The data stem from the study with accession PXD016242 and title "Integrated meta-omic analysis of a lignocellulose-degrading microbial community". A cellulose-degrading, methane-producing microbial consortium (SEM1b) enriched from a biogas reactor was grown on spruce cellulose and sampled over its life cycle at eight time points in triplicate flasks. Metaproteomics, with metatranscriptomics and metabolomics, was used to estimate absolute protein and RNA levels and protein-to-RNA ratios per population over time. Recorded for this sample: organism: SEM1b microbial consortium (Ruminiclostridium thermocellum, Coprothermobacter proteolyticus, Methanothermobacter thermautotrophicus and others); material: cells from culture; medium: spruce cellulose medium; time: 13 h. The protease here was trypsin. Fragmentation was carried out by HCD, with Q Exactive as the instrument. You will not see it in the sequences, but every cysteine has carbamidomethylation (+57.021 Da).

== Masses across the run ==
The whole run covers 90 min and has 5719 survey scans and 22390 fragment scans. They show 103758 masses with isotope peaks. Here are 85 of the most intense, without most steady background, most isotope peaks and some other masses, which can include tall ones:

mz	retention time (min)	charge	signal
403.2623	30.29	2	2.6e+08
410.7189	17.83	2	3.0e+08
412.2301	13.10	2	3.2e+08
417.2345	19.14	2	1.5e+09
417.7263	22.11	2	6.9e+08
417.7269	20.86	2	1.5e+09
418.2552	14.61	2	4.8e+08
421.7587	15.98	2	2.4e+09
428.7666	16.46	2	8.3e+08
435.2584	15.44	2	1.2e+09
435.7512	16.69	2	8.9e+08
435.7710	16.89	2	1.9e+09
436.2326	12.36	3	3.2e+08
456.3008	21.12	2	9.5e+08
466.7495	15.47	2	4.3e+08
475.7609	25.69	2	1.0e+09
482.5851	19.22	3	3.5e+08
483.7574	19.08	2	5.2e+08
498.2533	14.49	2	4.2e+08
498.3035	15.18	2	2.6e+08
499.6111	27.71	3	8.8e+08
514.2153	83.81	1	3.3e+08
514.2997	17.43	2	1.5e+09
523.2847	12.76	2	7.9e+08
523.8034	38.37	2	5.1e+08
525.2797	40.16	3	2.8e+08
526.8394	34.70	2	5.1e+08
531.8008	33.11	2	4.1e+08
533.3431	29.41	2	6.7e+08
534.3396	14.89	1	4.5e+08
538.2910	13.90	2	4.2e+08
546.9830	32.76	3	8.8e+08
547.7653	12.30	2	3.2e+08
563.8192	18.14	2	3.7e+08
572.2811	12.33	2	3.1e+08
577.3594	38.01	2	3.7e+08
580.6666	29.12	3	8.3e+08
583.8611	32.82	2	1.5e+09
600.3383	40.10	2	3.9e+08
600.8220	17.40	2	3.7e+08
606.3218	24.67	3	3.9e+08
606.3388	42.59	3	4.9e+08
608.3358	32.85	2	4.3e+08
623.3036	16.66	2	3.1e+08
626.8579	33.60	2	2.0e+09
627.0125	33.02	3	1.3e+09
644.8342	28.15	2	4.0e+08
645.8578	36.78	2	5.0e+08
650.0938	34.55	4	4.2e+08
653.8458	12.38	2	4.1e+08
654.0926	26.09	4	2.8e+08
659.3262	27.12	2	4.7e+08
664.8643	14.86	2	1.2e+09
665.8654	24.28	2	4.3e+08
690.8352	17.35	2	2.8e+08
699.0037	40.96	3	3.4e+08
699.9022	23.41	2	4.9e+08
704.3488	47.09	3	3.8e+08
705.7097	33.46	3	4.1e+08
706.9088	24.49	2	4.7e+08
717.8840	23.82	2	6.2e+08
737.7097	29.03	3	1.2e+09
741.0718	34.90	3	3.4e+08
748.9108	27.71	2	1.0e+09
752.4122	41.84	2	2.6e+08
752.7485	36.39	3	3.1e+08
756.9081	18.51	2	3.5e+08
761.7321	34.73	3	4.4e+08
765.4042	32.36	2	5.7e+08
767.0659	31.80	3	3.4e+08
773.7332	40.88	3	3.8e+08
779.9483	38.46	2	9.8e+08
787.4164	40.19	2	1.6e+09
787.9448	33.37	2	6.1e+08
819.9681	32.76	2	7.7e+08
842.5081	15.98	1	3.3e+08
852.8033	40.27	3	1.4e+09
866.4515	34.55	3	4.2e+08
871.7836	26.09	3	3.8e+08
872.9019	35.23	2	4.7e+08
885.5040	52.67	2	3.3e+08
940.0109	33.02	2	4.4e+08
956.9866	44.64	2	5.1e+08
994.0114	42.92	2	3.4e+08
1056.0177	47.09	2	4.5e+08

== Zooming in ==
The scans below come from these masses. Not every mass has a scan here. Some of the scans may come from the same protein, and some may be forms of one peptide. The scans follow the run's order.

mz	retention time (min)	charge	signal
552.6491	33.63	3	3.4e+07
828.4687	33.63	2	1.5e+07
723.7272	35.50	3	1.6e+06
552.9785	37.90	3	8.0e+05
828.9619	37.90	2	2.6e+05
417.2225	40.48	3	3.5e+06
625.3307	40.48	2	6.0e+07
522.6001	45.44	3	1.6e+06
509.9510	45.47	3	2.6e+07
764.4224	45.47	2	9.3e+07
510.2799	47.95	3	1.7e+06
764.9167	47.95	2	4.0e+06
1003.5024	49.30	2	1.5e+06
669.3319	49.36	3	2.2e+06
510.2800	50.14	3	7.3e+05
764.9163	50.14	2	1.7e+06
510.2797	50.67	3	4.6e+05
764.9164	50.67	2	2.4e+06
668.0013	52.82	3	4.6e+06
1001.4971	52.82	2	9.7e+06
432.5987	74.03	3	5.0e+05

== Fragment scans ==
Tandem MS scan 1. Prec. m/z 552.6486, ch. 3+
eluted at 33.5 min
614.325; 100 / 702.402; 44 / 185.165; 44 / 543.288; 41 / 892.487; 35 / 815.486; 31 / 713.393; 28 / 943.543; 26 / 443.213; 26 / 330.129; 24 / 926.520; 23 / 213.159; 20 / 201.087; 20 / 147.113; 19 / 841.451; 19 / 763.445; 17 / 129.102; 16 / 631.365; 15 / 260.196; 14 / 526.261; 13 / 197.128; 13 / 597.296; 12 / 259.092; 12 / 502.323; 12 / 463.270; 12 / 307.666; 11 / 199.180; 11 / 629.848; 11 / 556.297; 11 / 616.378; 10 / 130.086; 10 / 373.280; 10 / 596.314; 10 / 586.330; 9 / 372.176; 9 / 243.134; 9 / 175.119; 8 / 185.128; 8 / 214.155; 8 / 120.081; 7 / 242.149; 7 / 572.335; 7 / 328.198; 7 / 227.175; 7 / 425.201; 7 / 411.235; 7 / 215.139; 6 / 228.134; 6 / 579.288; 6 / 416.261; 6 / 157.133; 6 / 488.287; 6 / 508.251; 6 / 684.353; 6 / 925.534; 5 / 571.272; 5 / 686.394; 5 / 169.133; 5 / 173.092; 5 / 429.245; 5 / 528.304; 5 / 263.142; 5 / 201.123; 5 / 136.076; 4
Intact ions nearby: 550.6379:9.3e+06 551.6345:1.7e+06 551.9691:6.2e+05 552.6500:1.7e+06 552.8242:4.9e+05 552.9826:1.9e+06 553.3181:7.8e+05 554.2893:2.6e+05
Peptide call: KGAATNAVQIAEELIK
Conf.: 99%
Source protein: Aspartate-semialdehyde dehydrogenase (asd, A3DE16, Acetivibrio thermocellus)
Assignments: [(614.325, "b7"), (702.402, "y6"), (543.288, "b6"), (815.486, "y7"), (713.393, "b8"), (943.543, "y8"), (443.213, "internal IAEE"), (330.129, "internal AEE"), (926.520, "y8-NH3"), (201.087, "internal AE"), (147.113, "y1"), (841.451, "b9"), (129.102, "y1-H2O"), (631.365, "y5"), (260.196, "y2"), (526.261, "b6-NH3"), (597.296, "b7-NH3"), (259.092, "internal EE"), (502.323, "y4"), (463.270, "y8-H2O++"), (307.666, "b7++"), (199.180, "internal LI-CO"), (130.086, "y1-NH3"), (373.280, "y3"), (596.314, "b7-H2O"), (586.330, "a7"), (372.176, "internal EEL"), (243.134, "internal EL"), (185.128, "internal IA"), (214.155, "internal QI-CO"), (120.081, "b3-H2O++"), (242.149, "internal QI"), (328.198, "b4"), (227.175, "internal LI"), (411.235, "b5-H2O"), (215.139, "internal EL-CO"), (228.134, "internal VQ"), (157.133, "internal IA-CO"), (925.534, "y8-H2O"), (173.092, "internal AT"), (429.245, "b5"), (263.142, "b6-H2O++")]

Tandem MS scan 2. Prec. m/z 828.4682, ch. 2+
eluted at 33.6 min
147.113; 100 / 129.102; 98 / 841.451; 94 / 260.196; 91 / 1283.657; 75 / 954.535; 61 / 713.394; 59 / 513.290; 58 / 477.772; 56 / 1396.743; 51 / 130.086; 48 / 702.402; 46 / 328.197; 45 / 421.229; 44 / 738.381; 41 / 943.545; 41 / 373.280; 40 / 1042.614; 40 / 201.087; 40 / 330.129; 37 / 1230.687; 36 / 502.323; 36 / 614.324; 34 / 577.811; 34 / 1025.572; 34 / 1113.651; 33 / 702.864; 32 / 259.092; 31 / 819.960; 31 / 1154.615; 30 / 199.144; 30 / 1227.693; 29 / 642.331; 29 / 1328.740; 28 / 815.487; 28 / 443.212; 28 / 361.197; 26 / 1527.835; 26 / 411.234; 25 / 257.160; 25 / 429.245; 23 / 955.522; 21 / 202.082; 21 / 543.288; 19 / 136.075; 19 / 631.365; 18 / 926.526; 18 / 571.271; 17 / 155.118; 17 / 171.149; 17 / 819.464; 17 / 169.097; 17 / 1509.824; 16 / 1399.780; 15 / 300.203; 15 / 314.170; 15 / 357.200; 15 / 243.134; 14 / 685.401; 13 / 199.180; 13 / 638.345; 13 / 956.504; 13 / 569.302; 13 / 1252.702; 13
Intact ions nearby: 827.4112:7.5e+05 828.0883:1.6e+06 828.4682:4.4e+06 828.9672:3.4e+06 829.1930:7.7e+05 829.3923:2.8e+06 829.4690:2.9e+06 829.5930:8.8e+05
The same neutral mass as scan 1, at another charge and at about the same time. Recurring here: scan 1's y1, y2, y3, y4, y5, y6, y7 and y8.
Peptide call: KGAATNAVQIAEELIK
Conf.: 99%
Source protein: Aspartate-semialdehyde dehydrogenase (asd, A3DE16, Acetivibrio thermocellus)
Assignments: [(147.113, "y1"), (129.102, "y1-H2O"), (841.451, "b9"), (260.196, "y2"), (1283.657, "b13"), (954.535, "b10"), (713.394, "b8"), (513.290, "b11++"), (477.772, "b10++"), (1396.743, "b14"), (130.086, "y1-NH3"), (702.402, "y6"), (328.197, "b4"), (421.229, "b9++"), (943.545, "y8"), (373.280, "y3"), (1042.614, "y9"), (201.087, "internal AE"), (330.129, "internal AEE"), (502.323, "y4"), (614.324, "b7"), (577.811, "b12++"), (1025.572, "b11"), (1113.651, "y10"), (259.092, "internal EE"), (819.960, "parent-NH3++"), (1154.615, "b12"), (1227.693, "y11"), (642.331, "b13++"), (1328.740, "y12"), (815.487, "y7"), (443.212, "internal IAEE"), (1527.835, "y15"), (411.234, "b5-H2O"), (257.160, "b3"), (429.245, "b5"), (543.288, "b6"), (631.365, "y5"), (926.526, "y8-NH3"), (819.464, "parent-H2O++"), (169.097, "b2-NH3"), (1509.824, "b15"), (1399.780, "y13"), (300.203, "a4"), (314.170, "internal IAE"), (357.200, "b8++"), (243.134, "internal EL"), (685.401, "a8"), (569.302, "b12-NH3++")]

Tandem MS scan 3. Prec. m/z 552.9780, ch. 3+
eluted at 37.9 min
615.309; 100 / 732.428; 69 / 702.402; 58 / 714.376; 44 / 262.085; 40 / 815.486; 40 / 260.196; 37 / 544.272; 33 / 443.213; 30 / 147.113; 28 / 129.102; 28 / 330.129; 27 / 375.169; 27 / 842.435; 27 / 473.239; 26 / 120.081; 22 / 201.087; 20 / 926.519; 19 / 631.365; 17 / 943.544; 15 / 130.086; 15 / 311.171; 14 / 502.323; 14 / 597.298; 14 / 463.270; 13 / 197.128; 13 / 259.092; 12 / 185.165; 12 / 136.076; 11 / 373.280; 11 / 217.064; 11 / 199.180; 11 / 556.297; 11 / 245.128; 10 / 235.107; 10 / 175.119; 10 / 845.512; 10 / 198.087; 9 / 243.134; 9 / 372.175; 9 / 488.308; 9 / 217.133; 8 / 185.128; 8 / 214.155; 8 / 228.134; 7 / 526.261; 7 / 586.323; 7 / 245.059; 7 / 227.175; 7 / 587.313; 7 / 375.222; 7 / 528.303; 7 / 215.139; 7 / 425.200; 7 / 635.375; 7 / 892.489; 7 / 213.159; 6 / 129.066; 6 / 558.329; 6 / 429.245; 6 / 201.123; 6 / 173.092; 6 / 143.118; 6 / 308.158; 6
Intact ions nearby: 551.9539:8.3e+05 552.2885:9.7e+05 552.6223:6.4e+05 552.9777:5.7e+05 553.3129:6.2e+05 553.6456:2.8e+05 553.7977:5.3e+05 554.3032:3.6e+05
Against scan 1, the neutral mass is about 0.99 Da heavier. The peaks in common include scan 1's y1, y2, y3, y4, y5, y6, y7 and y8. Shifted by that mass, divided by the ion's charge: scan 1's b6 to 544.272, b7 to 615.309, b7++ to 308.158, b8 to 714.376, b9 to 842.435.
Peptide call: KGAATN(deam)AVQIAEELIK
Conf.: 99%
Source protein: Aspartate-semialdehyde dehydrogenase (asd, A3DE16, Acetivibrio thermocellus)
Assignments: [(615.309, "b7"), (702.402, "y6"), (714.376, "b8"), (815.486, "y7"), (260.196, "y2"), (544.272, "b6"), (443.213, "internal IAEE"), (147.113, "y1"), (129.102, "y1-H2O"), (330.129, "internal AEE"), (842.435, "b9"), (120.081, "b3-H2O++"), (201.087, "internal AE"), (926.519, "y8-NH3"), (631.365, "y5"), (943.544, "y8"), (130.086, "y1-NH3"), (311.171, "b4-NH3"), (502.323, "y4"), (597.298, "b7-H2O"), (463.270, "y8-H2O++"), (259.092, "internal EE"), (373.280, "y3"), (199.180, "internal LI-CO"), (243.134, "internal EL"), (372.175, "internal EEL"), (185.128, "internal IA"), (228.134, "internal VQ"), (526.261, "b6-H2O"), (227.175, "internal LI"), (587.313, "a7"), (215.139, "internal EL-CO"), (129.066, "internal GA"), (429.245, "b5"), (173.092, "internal AT"), (308.158, "b7++")]

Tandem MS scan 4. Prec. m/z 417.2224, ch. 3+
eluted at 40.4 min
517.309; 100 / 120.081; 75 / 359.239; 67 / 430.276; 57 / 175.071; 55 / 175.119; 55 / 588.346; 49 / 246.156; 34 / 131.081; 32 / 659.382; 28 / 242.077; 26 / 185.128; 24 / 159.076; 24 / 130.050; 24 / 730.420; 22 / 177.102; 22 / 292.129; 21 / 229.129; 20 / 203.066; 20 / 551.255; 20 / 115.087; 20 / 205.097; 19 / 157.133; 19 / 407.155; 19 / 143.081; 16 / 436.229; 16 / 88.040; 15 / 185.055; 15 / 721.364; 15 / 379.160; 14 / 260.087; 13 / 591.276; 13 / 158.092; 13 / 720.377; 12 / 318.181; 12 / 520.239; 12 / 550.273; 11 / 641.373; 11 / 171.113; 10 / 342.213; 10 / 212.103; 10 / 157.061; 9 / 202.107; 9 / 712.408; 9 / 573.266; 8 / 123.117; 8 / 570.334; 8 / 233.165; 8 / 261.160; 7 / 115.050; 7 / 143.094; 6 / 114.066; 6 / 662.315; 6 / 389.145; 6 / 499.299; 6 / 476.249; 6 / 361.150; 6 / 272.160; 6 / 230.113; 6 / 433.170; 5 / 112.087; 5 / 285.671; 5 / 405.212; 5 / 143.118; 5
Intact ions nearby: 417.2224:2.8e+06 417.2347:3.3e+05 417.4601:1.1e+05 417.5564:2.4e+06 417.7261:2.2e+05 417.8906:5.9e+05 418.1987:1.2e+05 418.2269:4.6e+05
Peptide call: DSGFLAAASALAR
Conf.: 99%
Source protein: Pyrophosphate--fructose 6-phosphate 1-phosphotransferase (pfp, F4LRZ2, Tepidanaerobacter acetatoxydans)
Assignments: [(517.309, "y5"), (120.081, "immonium F"), (359.239, "y3"), (430.276, "y4"), (175.071, "a2"), (175.119, "y1"), (588.346, "y6"), (246.156, "y2"), (131.081, "internal AS-CO"), (659.382, "y7"), (242.077, "b3-H2O"), (185.128, "internal LA"), (159.076, "internal AS"), (730.420, "y8"), (177.102, "internal GF-CO"), (292.129, "internal SGF"), (229.129, "y2-NH3"), (203.066, "b2"), (115.087, "internal AA-CO"), (205.097, "internal GF"), (157.133, "internal LA-CO"), (407.155, "b4"), (143.081, "internal AA"), (88.040, "a1"), (185.055, "b2-H2O"), (379.160, "a4"), (260.087, "b3"), (591.276, "b6"), (158.092, "y1-NH3"), (318.181, "internal GFL"), (520.239, "b5"), (641.373, "y7-H2O"), (342.213, "y3-NH3"), (212.103, "internal AAS-H2O"), (712.408, "y8-H2O"), (573.266, "b6-H2O"), (570.334, "y6-H2O"), (233.165, "internal FL-CO"), (261.160, "internal FL"), (662.315, "b7"), (389.145, "b4-H2O"), (499.299, "y5-H2O"), (272.160, "internal SAL"), (230.113, "internal AAS"), (112.087, "immonium R-NH3"), (285.671, "y6-H2O++"), (405.212, "internal SGFL")]

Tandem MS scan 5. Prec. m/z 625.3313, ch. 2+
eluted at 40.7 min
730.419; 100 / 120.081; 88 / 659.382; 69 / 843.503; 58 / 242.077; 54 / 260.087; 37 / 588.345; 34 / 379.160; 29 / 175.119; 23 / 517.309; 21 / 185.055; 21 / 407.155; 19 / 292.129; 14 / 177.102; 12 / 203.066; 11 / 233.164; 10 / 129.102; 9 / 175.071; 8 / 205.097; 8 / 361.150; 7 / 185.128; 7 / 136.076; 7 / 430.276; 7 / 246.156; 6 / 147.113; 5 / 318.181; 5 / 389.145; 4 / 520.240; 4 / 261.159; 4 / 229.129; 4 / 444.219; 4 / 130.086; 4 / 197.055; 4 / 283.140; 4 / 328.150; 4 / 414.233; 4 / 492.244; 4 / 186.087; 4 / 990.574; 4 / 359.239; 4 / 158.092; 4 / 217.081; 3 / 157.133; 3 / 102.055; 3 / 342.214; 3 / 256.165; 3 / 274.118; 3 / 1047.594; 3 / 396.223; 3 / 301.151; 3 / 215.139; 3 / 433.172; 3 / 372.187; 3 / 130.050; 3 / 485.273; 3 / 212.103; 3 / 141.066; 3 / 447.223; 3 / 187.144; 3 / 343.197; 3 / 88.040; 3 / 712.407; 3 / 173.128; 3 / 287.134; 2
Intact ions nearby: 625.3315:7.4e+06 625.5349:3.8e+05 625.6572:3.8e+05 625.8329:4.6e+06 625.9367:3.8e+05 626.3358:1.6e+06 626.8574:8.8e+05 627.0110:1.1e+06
The same neutral mass as scan 4, at another charge and at about the same time. Shared peaks include that scan's y1, y2, y3, y4, y5, y6, y7 and y8.
Peptide call: DSGFLAAASALAR
Conf.: 99%
Source protein: Pyrophosphate--fructose 6-phosphate 1-phosphotransferase (pfp, F4LRZ2, Tepidanaerobacter acetatoxydans)
Assignments: [(730.419, "y8"), (120.081, "immonium F"), (659.382, "y7"), (843.503, "y9"), (242.077, "b3-H2O"), (260.087, "b3"), (588.345, "y6"), (379.160, "a4"), (175.119, "y1"), (517.309, "y5"), (185.055, "b2-H2O"), (407.155, "b4"), (292.129, "internal SGF"), (177.102, "internal GF-CO"), (203.066, "b2"), (233.164, "internal FL-CO"), (175.071, "a2"), (205.097, "internal GF"), (185.128, "internal LA"), (430.276, "y4"), (246.156, "y2"), (318.181, "internal GFL"), (389.145, "b4-H2O"), (520.240, "b5"), (261.159, "internal FL"), (229.129, "y2-NH3"), (492.244, "a5"), (990.574, "y10"), (359.239, "y3"), (158.092, "y1-NH3"), (157.133, "internal LA-CO"), (342.214, "y3-NH3"), (256.165, "internal LAA"), (274.118, "internal SGF-H2O"), (1047.594, "y11"), (301.151, "internal AAAS"), (343.197, "internal ASAL"), (88.040, "a1"), (712.407, "y8-H2O")]

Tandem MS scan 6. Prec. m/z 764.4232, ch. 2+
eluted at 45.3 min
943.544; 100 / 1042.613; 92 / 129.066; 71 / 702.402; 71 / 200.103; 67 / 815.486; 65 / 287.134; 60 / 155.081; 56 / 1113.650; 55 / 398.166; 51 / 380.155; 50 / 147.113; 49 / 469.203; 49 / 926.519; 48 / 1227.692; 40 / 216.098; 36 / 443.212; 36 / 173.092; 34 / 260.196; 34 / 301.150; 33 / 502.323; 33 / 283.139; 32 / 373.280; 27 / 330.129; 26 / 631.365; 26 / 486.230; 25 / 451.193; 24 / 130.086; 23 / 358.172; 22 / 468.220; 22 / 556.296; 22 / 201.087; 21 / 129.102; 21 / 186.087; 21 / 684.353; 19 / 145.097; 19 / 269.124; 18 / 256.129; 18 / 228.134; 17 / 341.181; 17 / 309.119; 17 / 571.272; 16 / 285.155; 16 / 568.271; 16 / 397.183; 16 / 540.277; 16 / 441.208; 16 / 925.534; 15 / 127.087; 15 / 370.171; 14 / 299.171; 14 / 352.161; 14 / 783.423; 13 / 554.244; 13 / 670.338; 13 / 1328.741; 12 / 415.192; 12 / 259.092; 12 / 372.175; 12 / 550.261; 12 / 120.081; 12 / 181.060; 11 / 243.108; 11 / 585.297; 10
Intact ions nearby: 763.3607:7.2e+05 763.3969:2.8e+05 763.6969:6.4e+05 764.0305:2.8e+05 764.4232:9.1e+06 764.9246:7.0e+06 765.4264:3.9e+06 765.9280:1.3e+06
Compared with scan 2, the neutral mass is about 128.09 Da lighter. Recurring here: scan 2's y5, y6, y7, y8, y9, y10, y11 and y12. Moved by the same mass: that scan's b3 to 129.066 (b2 here), b4 to 200.103 (b3 here), b5 to 301.150 (b4 here), b6 to 415.192 (b5 here), b7 to 486.230 (b6 here).
Peptide call: GAATNAVQIAEELIK
Conf.: 99%
Source protein: Aspartate-semialdehyde dehydrogenase (asd, A3DE16, Acetivibrio thermocellus)
Assignments: [(943.544, "y8"), (1042.613, "y9"), (129.066, "b2"), (702.402, "y6"), (200.103, "b3"), (815.486, "y7"), (287.134, "internal ATN"), (155.081, "internal AT-H2O"), (1113.650, "y10"), (398.166, "b5-NH3"), (147.113, "y1"), (469.203, "b6-NH3"), (926.519, "y8-NH3"), (1227.692, "y11"), (216.098, "internal TN"), (443.212, "internal IAEE"), (173.092, "internal AT"), (260.196, "y2"), (301.150, "b4"), (502.323, "y4"), (283.139, "b4-H2O"), (373.280, "y3"), (330.129, "internal AEE"), (631.365, "y5"), (486.230, "b6"), (130.086, "y1-NH3"), (358.172, "internal AATN"), (468.220, "b6-H2O"), (201.087, "internal AE"), (129.102, "y1-H2O"), (186.087, "internal NA"), (145.097, "internal AT-CO"), (269.124, "internal ATN-H2O"), (228.134, "internal VQ"), (285.155, "internal NAV"), (568.271, "b7-NH3"), (397.183, "b5-H2O"), (925.534, "y8-H2O"), (299.171, "internal AVQ"), (1328.741, "y12"), (415.192, "b5"), (259.092, "internal EE"), (372.175, "internal EEL"), (585.297, "b7")]

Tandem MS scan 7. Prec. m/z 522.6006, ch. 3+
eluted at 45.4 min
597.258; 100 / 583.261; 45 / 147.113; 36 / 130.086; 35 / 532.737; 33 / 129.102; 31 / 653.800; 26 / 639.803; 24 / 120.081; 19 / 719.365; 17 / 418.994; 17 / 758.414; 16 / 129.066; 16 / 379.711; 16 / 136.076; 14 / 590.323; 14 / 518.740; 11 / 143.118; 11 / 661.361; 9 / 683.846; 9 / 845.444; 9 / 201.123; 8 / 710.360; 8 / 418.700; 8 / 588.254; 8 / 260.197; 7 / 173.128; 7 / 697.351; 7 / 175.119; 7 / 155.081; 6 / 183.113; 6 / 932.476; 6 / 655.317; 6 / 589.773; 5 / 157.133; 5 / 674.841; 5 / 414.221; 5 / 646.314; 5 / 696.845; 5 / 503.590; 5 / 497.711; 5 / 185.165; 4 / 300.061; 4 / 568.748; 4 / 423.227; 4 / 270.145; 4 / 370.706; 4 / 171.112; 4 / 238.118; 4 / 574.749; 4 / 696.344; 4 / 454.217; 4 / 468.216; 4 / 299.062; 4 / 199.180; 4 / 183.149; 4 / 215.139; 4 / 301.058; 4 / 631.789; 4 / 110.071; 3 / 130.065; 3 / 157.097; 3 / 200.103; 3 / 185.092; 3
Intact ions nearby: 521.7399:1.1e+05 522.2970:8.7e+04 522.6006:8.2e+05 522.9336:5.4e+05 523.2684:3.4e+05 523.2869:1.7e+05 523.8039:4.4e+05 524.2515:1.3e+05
Peptide call: GAATNAVQIAEELIK with a calcium ion in place of two protons (+37.947 Da) (unlocalised)
Conf.: 25%
Source protein: Aspartate-semialdehyde dehydrogenase (asd, A3DE16, Acetivibrio thermocellus), if the peptide is right
Assignments: [(147.113, "y1"), (130.086, "y1-NH3"), (129.102, "y1-H2O"), (719.365, "y13++"), (129.066, "b2"), (683.846, "y12++"), (710.360, "y13-H2O++"), (260.197, "y2"), (674.841, "y12-H2O++"), (503.590, "y14+++"), (468.216, "b6-H2O"), (200.103, "b3")]

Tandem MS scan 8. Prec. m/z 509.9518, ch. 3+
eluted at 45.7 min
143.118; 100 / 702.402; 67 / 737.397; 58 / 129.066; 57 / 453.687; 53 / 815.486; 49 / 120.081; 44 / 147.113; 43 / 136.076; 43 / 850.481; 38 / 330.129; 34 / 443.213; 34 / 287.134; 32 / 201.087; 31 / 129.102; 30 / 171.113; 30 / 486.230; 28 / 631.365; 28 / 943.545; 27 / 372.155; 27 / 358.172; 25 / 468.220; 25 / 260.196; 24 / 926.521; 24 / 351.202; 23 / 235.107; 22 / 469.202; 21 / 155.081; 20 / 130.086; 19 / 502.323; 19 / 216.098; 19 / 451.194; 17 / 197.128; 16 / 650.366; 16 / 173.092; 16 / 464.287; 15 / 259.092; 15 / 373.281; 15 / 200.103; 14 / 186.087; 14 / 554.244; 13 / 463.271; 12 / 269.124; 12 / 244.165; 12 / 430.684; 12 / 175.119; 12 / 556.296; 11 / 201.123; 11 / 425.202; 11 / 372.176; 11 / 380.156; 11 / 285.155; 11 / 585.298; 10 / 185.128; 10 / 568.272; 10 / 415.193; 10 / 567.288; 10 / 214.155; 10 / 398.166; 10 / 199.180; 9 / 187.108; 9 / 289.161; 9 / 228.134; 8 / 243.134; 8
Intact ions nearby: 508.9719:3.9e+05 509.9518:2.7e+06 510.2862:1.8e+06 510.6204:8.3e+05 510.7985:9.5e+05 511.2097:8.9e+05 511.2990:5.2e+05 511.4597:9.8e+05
The same neutral mass as scan 6, in a different charge state and at about the same time. Recurring here: that scan's y1, y2, y3, y4, y5, y6, y7 and y8.
Peptide call: GAATNAVQIAEELIK
Conf.: 99%
Source protein: Aspartate-semialdehyde dehydrogenase (asd, A3DE16, Acetivibrio thermocellus)
Assignments: [(702.402, "y6"), (129.066, "b2"), (815.486, "y7"), (147.113, "y1"), (330.129, "internal AEE"), (443.213, "internal IAEE"), (287.134, "internal ATN"), (129.102, "y1-H2O"), (486.230, "b6"), (631.365, "y5"), (943.545, "y8"), (358.172, "internal AATN"), (468.220, "b6-H2O"), (260.196, "y2"), (926.521, "y8-NH3"), (469.202, "b6-NH3"), (130.086, "y1-NH3"), (502.323, "y4"), (373.281, "y3"), (200.103, "b3"), (463.271, "y8-H2O++"), (269.124, "internal ATN-H2O"), (372.176, "internal EEL"), (285.155, "internal NAV"), (585.298, "b7"), (568.272, "b7-NH3"), (415.193, "b5"), (567.288, "b7-H2O"), (398.166, "b5-NH3")]
Apparently also in the isolation window: GIISWLGFK, charge 2, m/z 510.80; its peaks: b2 171.113, y3 351.202, y4 464.287, y5 650.366, y6 737.397, y7 850.481

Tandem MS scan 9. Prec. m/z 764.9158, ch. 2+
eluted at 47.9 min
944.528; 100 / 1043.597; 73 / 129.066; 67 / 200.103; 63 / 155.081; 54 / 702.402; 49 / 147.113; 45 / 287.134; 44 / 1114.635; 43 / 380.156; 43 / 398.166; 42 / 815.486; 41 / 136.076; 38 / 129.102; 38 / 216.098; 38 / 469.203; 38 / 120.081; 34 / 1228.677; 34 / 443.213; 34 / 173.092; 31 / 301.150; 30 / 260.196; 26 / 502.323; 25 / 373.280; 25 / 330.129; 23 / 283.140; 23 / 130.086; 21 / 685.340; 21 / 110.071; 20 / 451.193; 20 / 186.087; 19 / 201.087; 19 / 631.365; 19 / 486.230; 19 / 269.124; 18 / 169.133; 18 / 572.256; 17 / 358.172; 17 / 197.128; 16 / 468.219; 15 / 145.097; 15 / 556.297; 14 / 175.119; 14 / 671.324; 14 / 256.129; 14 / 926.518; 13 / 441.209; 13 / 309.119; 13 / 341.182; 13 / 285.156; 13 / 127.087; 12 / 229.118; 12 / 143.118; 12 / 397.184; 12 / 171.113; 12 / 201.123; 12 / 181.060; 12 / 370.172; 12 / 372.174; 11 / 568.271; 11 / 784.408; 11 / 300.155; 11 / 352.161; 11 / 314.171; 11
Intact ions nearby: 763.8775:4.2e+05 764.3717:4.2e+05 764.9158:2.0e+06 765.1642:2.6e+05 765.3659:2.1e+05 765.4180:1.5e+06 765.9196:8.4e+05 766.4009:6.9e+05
Relative to scan 8, the neutral mass is about 0.98 Da heavier. Shared peaks include scan 8's b6, y1, y2, y3, y4, y5, y6 and y7. Moved by the same mass: scan 8's y8 to 944.528.
Peptide call: GAATNAVQ(deam)IAEELIK
Conf.: 99%
Source protein: Aspartate-semialdehyde dehydrogenase (asd, A3DE16, Acetivibrio thermocellus)
Assignments: [(944.528, "y8"), (1043.597, "y9"), (129.066, "b2"), (200.103, "b3"), (155.081, "internal AT-H2O"), (702.402, "y6"), (147.113, "y1"), (287.134, "internal ATN"), (1114.635, "y10"), (398.166, "b5-NH3"), (815.486, "y7"), (129.102, "y1-H2O"), (216.098, "internal TN"), (469.203, "b6-NH3"), (1228.677, "y11"), (443.213, "internal Q(deam)IAE"), (173.092, "internal AT"), (301.150, "b4"), (260.196, "y2"), (502.323, "y4"), (373.280, "y3"), (330.129, "internal AEE"), (283.140, "b4-H2O"), (130.086, "y1-NH3"), (186.087, "internal NA"), (201.087, "internal AE"), (631.365, "y5"), (486.230, "b6"), (269.124, "internal ATN-H2O"), (358.172, "internal AATN"), (468.219, "b6-H2O"), (145.097, "internal AT-CO"), (926.518, "y8-H2O"), (285.156, "internal NAV"), (229.118, "internal VQ(deam)"), (143.118, "internal AV-CO"), (397.184, "b5-H2O"), (171.113, "internal AV"), (201.123, "internal VQ(deam)-CO"), (372.174, "internal EEL"), (568.271, "b7-NH3"), (300.155, "internal AVQ(deam)"), (314.171, "internal Q(deam)IA")]

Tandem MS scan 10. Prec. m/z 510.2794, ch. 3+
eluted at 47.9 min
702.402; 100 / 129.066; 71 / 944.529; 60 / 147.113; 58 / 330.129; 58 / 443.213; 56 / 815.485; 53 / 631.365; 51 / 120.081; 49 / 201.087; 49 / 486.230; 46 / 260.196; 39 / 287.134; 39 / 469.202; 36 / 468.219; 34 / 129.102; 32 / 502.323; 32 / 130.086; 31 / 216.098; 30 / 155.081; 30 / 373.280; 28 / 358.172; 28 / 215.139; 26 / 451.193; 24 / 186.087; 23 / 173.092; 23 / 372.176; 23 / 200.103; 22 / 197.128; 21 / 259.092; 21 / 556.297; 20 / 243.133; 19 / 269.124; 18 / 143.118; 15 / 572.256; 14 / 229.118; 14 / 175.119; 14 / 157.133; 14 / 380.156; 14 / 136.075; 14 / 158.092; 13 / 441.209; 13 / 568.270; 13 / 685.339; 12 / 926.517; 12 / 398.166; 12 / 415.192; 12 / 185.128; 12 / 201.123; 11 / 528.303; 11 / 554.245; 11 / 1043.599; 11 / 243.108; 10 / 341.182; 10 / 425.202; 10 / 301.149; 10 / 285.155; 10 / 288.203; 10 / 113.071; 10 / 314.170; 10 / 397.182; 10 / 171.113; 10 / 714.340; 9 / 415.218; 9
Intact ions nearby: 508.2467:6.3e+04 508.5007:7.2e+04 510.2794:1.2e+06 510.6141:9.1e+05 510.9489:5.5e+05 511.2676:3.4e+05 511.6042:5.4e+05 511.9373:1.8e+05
Same neutral mass as scan 9, at another charge and at about the same time. The peaks in common include that scan's y2, y3, y4, y5, y6, y7, y8 and y9.
Peptide call: GAATNAVQ(deam)IAEELIK
Conf.: 99%
Source protein: Aspartate-semialdehyde dehydrogenase (asd, A3DE16, Acetivibrio thermocellus)
Assignments: [(702.402, "y6"), (129.066, "b2"), (944.529, "y8"), (147.113, "y1"), (330.129, "internal AEE"), (443.213, "internal Q(deam)IAE"), (815.485, "y7"), (631.365, "y5"), (201.087, "internal AE"), (486.230, "b6"), (260.196, "y2"), (287.134, "internal ATN"), (469.202, "b6-NH3"), (468.219, "b6-H2O"), (129.102, "y1-H2O"), (502.323, "y4"), (130.086, "y1-NH3"), (216.098, "internal TN"), (155.081, "internal AT-H2O"), (373.280, "y3"), (358.172, "internal AATN"), (215.139, "internal Q(deam)I-CO"), (186.087, "internal NA"), (173.092, "internal AT"), (372.176, "internal EEL"), (200.103, "b3"), (259.092, "internal EE"), (243.133, "internal Q(deam)I"), (269.124, "internal ATN-H2O"), (143.118, "internal AV-CO"), (229.118, "internal VQ(deam)"), (157.133, "internal IA-CO"), (158.092, "internal NA-CO"), (568.270, "b7-NH3"), (926.517, "y8-H2O"), (398.166, "b5-NH3"), (415.192, "b5"), (185.128, "internal IA"), (201.123, "internal VQ(deam)-CO"), (1043.599, "y9"), (301.149, "b4"), (285.155, "internal NAV"), (314.170, "internal Q(deam)IA"), (397.182, "b5-H2O"), (171.113, "internal AV"), (714.340, "b8")]

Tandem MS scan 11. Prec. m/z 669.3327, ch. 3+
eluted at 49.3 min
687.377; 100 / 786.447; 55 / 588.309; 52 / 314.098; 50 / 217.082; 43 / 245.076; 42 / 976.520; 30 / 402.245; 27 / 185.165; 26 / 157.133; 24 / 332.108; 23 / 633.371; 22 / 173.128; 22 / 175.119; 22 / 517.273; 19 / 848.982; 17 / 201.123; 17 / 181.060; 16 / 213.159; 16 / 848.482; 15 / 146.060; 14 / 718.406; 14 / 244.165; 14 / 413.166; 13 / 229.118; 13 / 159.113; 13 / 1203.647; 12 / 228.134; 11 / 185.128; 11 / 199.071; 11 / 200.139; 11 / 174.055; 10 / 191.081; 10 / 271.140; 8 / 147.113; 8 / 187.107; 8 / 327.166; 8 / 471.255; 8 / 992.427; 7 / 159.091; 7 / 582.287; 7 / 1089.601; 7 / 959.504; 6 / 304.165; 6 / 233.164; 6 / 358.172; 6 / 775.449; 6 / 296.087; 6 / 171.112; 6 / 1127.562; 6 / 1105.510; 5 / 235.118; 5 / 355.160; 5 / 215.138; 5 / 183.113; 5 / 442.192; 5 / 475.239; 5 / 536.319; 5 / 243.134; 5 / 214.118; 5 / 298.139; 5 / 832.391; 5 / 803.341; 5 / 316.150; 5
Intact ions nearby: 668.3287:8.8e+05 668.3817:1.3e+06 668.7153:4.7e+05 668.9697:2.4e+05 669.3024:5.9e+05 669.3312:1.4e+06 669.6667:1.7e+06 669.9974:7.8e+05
Peptide call: DESVESGVNLW(kyn)VVADNIR
Conf.: 90%
Source protein: Aspartate-semialdehyde dehydrogenase (asd, A3DE16, Acetivibrio thermocellus)
Assignments: [(687.377, "y6"), (786.447, "y7"), (588.309, "y5"), (314.098, "b3-H2O"), (217.082, "a2"), (245.076, "b2"), (976.520, "y8"), (402.245, "y3"), (332.108, "b3"), (175.119, "y1"), (517.273, "y4"), (201.123, "internal VE-CO"), (413.166, "b4-H2O"), (229.118, "internal VE"), (159.113, "internal SV-CO"), (1203.647, "y10"), (228.134, "internal NL"), (200.139, "internal NL-CO"), (271.140, "internal GVN"), (187.107, "internal SV"), (159.091, "immonium W"), (1089.601, "y9"), (304.165, "internal LW(kyn)"), (358.172, "internal SGVN"), (171.112, "internal VA"), (214.118, "internal VN"), (298.139, "internal ESV-H2O"), (803.341, "b8"), (316.150, "internal ESV")]

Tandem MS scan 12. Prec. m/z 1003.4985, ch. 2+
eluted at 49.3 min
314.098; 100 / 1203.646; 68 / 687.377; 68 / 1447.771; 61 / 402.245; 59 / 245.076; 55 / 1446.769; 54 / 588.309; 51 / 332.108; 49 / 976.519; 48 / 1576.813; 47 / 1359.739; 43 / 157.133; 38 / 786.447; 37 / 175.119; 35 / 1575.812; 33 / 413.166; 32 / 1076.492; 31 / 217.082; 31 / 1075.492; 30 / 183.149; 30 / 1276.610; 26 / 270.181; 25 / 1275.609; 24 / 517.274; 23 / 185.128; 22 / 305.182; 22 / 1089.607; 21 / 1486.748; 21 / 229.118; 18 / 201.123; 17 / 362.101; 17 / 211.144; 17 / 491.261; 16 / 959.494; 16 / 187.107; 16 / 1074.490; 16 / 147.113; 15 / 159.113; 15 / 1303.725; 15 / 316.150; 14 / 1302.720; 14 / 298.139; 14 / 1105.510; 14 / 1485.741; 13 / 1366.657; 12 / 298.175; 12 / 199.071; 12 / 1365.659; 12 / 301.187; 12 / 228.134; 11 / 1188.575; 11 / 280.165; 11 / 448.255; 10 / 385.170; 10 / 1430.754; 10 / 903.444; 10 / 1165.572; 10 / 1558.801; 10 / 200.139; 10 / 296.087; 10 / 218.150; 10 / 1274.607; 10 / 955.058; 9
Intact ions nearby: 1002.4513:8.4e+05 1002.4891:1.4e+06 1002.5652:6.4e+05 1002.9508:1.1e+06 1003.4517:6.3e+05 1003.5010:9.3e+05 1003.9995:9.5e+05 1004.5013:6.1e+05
The same neutral mass as scan 11, in a different charge state and at about the same time. Recurring here: that scan's y3, y4, y5, y6, y7, y8, y9 and y10.
Peptide call: DESVESGVNLW(kyn)VVADNIR
Conf.: 90%
Source protein: Aspartate-semialdehyde dehydrogenase (asd, A3DE16, Acetivibrio thermocellus)
Assignments: [(314.098, "b3-H2O"), (1203.646, "y10"), (687.377, "y6"), (1447.771, "y13 isotope"), (402.245, "y3"), (245.076, "b2"), (1446.769, "y13"), (588.309, "y5"), (332.108, "b3"), (976.519, "y8"), (1576.813, "y14 isotope"), (1359.739, "y12"), (786.447, "y7"), (175.119, "y1"), (1575.812, "y14"), (413.166, "b4-H2O"), (217.082, "a2"), (270.181, "internal VVA"), (517.274, "y4"), (1089.607, "y9"), (229.118, "internal VE"), (201.123, "internal VE-CO"), (959.494, "y8-NH3"), (187.107, "internal SV"), (159.113, "internal SV-CO"), (1303.725, "y11 isotope"), (316.150, "internal ESV"), (1302.720, "y11"), (298.139, "internal ESV-H2O"), (228.134, "internal NL"), (200.139, "internal NL-CO")]

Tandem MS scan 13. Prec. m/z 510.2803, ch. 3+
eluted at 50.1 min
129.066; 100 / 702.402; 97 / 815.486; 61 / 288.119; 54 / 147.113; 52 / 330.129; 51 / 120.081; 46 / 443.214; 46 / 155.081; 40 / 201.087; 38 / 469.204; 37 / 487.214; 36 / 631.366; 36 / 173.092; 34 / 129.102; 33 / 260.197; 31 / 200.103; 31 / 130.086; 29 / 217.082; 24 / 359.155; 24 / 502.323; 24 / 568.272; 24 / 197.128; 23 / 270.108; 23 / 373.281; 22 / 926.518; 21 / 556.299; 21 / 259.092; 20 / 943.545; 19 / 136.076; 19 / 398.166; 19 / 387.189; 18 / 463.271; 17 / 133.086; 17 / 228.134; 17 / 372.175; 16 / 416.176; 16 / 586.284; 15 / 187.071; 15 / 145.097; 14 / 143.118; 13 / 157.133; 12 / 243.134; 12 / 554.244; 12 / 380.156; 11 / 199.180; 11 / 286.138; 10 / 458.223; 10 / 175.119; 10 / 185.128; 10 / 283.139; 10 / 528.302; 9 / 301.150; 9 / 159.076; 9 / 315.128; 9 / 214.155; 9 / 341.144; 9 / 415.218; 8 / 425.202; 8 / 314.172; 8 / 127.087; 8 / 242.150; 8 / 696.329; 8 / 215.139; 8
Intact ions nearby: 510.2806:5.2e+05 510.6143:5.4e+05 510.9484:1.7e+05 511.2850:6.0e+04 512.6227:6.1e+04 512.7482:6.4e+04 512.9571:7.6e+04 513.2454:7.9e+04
The same neutral mass as scan 9, at another charge, but 2 min later. A modification may sit on another residue here, which would move the fragments between the two sites. Shared peaks include that scan's b4, y1, y2, y3, y4, y5, y6 and y7.
Peptide call: GAATN(deam)AVQIAEELIK
Conf.: 99%
Source protein: Aspartate-semialdehyde dehydrogenase (asd, A3DE16, Acetivibrio thermocellus)
Assignments: [(129.066, "b2"), (702.402, "y6"), (815.486, "y7"), (288.119, "internal ATN(deam)"), (147.113, "y1"), (330.129, "internal AEE"), (443.214, "internal IAEE"), (155.081, "internal AT-H2O"), (201.087, "internal AE"), (469.204, "b6-H2O"), (487.214, "b6"), (631.366, "y5"), (173.092, "internal AT"), (129.102, "y1-H2O"), (260.197, "y2"), (200.103, "b3"), (130.086, "y1-NH3"), (217.082, "internal TN(deam)"), (359.155, "internal AATN(deam)"), (502.323, "y4"), (568.272, "b7-H2O"), (270.108, "internal ATN(deam)-H2O"), (373.281, "y3"), (926.518, "y8-NH3"), (259.092, "internal EE"), (943.545, "y8"), (398.166, "b5-H2O"), (387.189, "internal TN(deam)AV"), (463.271, "y8-H2O++"), (228.134, "internal VQ"), (372.175, "internal EEL"), (416.176, "b5"), (586.284, "b7"), (187.071, "internal N(deam)A"), (145.097, "internal AT-CO"), (157.133, "internal IA-CO"), (243.134, "internal EL"), (286.138, "internal N(deam)AV"), (185.128, "internal IA"), (283.139, "b4-H2O"), (301.150, "b4"), (159.076, "internal N(deam)A-CO"), (214.155, "internal QI-CO"), (314.172, "internal IAE"), (242.150, "internal QI"), (696.329, "b8-H2O"), (215.139, "internal EL-CO")]

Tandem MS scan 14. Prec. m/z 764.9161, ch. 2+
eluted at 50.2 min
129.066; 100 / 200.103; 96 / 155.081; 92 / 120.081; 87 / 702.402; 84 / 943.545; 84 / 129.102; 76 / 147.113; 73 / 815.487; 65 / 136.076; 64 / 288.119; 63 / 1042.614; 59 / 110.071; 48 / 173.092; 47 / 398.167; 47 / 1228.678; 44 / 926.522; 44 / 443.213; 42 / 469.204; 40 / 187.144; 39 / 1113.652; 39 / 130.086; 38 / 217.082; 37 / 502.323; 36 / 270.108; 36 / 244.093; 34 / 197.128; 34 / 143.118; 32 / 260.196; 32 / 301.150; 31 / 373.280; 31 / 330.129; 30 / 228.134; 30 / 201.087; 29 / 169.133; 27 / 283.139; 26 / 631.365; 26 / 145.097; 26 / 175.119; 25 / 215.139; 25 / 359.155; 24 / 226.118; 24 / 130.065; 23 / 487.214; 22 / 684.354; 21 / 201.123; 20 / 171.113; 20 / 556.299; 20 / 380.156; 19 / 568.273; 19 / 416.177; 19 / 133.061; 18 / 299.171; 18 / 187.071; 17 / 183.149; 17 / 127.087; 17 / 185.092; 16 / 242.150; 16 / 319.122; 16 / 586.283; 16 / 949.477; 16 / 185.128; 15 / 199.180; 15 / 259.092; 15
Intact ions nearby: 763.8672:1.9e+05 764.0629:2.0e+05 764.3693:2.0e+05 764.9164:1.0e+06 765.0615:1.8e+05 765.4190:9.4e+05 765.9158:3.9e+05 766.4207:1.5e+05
The same precursor as scan 9, but 2 min later. A modification may sit on another residue here, which would move the fragments between the two sites. Shared peaks include that scan's y1, y2, y3, y4, y5, y6, y7 and y11.
Peptide call: GAATN(deam)AVQIAEELIK
Conf.: 99%
Source protein: Aspartate-semialdehyde dehydrogenase (asd, A3DE16, Acetivibrio thermocellus)
Assignments: [(129.066, "b2"), (200.103, "b3"), (155.081, "internal AT-H2O"), (702.402, "y6"), (943.545, "y8"), (129.102, "y1-H2O"), (147.113, "y1"), (815.487, "y7"), (288.119, "internal ATN(deam)"), (1042.614, "y9"), (173.092, "internal AT"), (398.167, "b5-H2O"), (1228.678, "y11"), (926.522, "y8-NH3"), (443.213, "internal IAEE"), (469.204, "b6-H2O"), (1113.652, "y10"), (130.086, "y1-NH3"), (217.082, "internal TN(deam)"), (502.323, "y4"), (270.108, "internal ATN(deam)-H2O"), (143.118, "internal AV-CO"), (260.196, "y2"), (301.150, "b4"), (373.280, "y3"), (330.129, "internal AEE"), (228.134, "internal VQ"), (201.087, "internal AE"), (283.139, "b4-H2O"), (631.365, "y5"), (145.097, "internal AT-CO"), (359.155, "internal AATN(deam)"), (487.214, "b6"), (171.113, "internal AV"), (568.273, "b7-H2O"), (416.177, "b5"), (299.171, "internal AVQ"), (187.071, "internal N(deam)A"), (242.150, "internal QI"), (586.283, "b7"), (185.128, "internal IA"), (259.092, "internal EE")]

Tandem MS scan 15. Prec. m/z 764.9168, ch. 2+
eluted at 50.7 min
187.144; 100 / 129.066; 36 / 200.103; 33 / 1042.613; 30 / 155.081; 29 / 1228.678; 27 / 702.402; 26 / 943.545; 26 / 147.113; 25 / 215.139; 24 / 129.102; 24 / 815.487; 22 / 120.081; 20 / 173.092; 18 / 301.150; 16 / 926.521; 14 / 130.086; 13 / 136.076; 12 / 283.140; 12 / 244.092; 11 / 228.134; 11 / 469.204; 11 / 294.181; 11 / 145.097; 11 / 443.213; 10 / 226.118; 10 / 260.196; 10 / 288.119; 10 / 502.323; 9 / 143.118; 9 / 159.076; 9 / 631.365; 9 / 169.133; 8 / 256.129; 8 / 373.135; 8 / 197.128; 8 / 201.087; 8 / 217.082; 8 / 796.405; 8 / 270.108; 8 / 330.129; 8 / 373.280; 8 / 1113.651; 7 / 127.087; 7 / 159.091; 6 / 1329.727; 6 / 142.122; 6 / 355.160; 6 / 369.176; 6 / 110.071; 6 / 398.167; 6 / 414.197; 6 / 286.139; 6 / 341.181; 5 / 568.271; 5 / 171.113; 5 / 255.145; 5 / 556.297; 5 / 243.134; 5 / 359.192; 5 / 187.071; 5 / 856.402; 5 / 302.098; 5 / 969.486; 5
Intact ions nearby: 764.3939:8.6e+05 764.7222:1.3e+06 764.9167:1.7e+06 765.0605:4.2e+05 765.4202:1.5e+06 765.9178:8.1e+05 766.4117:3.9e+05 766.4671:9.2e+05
The same neutral mass as scan 13, in a different charge state. Recurring here: that scan's y1, y2, y3, y4, y5, y6, y7 and y8.
Peptide call: GAATN(deam)AVQIAEELIK
Conf.: 99%
Source protein: Aspartate-semialdehyde dehydrogenase (asd, A3DE16, Acetivibrio thermocellus)
Assignments: [(129.066, "b2"), (200.103, "b3"), (1042.613, "y9"), (155.081, "internal AT-H2O"), (1228.678, "y11"), (702.402, "y6"), (943.545, "y8"), (147.113, "y1"), (215.139, "internal EL-CO"), (129.102, "y1-H2O"), (815.487, "y7"), (173.092, "internal AT"), (301.150, "b4"), (926.521, "y8-NH3"), (130.086, "y1-NH3"), (283.140, "b4-H2O"), (228.134, "internal VQ"), (469.204, "b6-H2O"), (145.097, "internal AT-CO"), (443.213, "internal IAEE"), (260.196, "y2"), (288.119, "internal ATN(deam)"), (502.323, "y4"), (143.118, "internal AV-CO"), (159.076, "internal N(deam)A-CO"), (631.365, "y5"), (201.087, "internal AE"), (217.082, "internal TN(deam)"), (270.108, "internal ATN(deam)-H2O"), (330.129, "internal AEE"), (373.280, "y3"), (1113.651, "y10"), (1329.727, "y12"), (398.167, "b5-H2O"), (414.197, "internal N(deam)AVQ"), (286.139, "internal N(deam)AV"), (568.271, "b7-H2O"), (171.113, "internal AV"), (243.134, "internal EL"), (187.071, "internal N(deam)A")]

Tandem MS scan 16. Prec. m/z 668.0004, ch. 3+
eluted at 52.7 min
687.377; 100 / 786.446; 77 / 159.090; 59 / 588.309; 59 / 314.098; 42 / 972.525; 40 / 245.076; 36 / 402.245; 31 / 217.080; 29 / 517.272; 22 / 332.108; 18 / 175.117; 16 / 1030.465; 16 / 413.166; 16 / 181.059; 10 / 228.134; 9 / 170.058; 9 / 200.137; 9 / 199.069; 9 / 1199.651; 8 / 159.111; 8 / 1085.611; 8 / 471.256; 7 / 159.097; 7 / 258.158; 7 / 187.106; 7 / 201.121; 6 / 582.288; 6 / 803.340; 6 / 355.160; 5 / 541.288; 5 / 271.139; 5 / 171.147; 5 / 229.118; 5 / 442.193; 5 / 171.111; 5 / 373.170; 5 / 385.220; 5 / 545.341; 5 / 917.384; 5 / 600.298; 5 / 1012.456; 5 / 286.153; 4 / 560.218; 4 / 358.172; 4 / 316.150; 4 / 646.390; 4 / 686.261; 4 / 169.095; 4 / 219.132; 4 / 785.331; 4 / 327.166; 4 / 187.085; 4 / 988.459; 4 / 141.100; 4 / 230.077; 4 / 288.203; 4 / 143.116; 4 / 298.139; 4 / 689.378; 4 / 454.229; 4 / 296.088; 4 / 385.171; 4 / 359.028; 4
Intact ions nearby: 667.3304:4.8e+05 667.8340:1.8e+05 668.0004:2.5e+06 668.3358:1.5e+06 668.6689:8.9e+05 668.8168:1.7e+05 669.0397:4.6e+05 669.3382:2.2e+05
Against scan 11, this peptide measures about 4.00 Da lighter. The peaks in common include that scan's b3, b8, y1, y3, y4, y5, y6 and y7. Moved by the same mass: that scan's y8 to 972.525, y9 to 1085.611, y10 to 1199.651.
Peptide call: DESVESGVNLWVVADNIR
Conf.: 99%
Source protein: Aspartate-semialdehyde dehydrogenase (asd, A3DE16, Acetivibrio thermocellus)
Assignments: [(687.377, "y6"), (786.446, "y7"), (159.090, "immonium W"), (588.309, "y5"), (314.098, "b3-H2O"), (972.525, "y8"), (245.076, "b2"), (402.245, "y3"), (217.080, "a2"), (517.272, "y4"), (332.108, "b3"), (175.117, "y1"), (1030.465, "b10"), (413.166, "b4-H2O"), (228.134, "internal NL"), (200.137, "internal NL-CO"), (1199.651, "y10"), (159.111, "internal SV-CO"), (1085.611, "y9"), (258.158, "internal WV-CO"), (187.106, "internal SV"), (201.121, "internal VE-CO"), (803.340, "b8"), (271.139, "internal GVN"), (229.118, "internal VE"), (171.111, "internal VA"), (373.170, "internal VESG"), (385.220, "y3-NH3"), (917.384, "b9"), (1012.456, "b10-H2O"), (286.153, "internal WV"), (560.218, "b5"), (358.172, "internal SGVN"), (316.150, "internal ESV"), (686.261, "b7-H2O"), (169.095, "internal SV-H2O"), (785.331, "b8-H2O"), (230.077, "internal DN"), (288.203, "y2"), (143.116, "internal VA-CO"), (298.139, "internal ESV-H2O")]

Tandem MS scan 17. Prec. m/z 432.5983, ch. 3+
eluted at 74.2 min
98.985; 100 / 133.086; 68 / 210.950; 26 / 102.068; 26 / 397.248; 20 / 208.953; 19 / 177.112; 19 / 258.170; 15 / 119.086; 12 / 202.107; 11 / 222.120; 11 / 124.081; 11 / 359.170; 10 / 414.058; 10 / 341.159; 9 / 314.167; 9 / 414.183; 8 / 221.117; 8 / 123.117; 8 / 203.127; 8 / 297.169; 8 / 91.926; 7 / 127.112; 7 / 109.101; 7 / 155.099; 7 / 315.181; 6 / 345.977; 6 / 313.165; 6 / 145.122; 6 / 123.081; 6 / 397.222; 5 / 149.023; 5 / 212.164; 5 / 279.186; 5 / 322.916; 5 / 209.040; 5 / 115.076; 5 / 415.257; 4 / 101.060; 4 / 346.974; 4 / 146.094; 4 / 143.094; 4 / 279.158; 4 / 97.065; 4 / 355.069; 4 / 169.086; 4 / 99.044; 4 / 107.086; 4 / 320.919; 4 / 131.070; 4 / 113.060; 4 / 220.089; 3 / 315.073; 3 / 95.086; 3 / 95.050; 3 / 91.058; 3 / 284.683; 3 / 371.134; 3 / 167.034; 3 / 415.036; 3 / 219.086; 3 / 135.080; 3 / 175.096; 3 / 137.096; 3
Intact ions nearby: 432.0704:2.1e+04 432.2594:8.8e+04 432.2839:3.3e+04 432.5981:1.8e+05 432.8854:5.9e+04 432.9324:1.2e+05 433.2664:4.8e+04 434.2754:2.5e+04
Peptide call: none found

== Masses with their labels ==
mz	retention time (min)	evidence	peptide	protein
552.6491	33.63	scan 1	KGAATNAVQIAEELIK	asd
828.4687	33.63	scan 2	KGAATNAVQIAEELIK	asd
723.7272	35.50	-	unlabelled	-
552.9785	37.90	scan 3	KGAATN(deam)AVQIAEELIK	asd
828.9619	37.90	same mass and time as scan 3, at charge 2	KGAATN(deam)AVQIAEELIK	asd
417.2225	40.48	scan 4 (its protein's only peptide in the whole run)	DSGFLAAASALAR	pfp (rests on one peptide)
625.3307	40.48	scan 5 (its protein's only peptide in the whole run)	DSGFLAAASALAR	pfp (rests on one peptide)
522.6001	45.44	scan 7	GAATNAVQIAEELIK + a calcium ion in place of two protons (+37.947 Da) (site open) (only a guess)	asd, if the peptide is right
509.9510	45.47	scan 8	GAATNAVQIAEELIK	asd
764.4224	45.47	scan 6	GAATNAVQIAEELIK	asd
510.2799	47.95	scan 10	GAATNAVQ(deam)IAEELIK	asd
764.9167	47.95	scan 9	GAATNAVQ(deam)IAEELIK	asd
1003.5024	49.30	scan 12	DESVESGVNLW(kyn)VVADNIR	asd
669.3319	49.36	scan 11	DESVESGVNLW(kyn)VVADNIR	asd
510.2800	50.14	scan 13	GAATN(deam)AVQIAEELIK	asd
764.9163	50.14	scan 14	GAATN(deam)AVQIAEELIK	asd
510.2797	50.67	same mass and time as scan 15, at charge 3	GAATN(deam)AVQIAEELIK	asd
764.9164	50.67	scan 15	GAATN(deam)AVQIAEELIK	asd
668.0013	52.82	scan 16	DESVESGVNLWVVADNIR	asd
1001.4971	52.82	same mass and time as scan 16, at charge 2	DESVESGVNLWVVADNIR	asd
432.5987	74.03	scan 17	unlabelled	-

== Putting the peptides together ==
- Scans 1, 2, 3, 6, 8, 9, 10, 11, 12, 13, 14, 15 and 16: 3 peptides of Aspartate-semialdehyde dehydrogenase (asd, A3DE16, Acetivibrio thermocellus). These scans cover residues 295-328 of its 332 residues. Scan 7 may belong here too.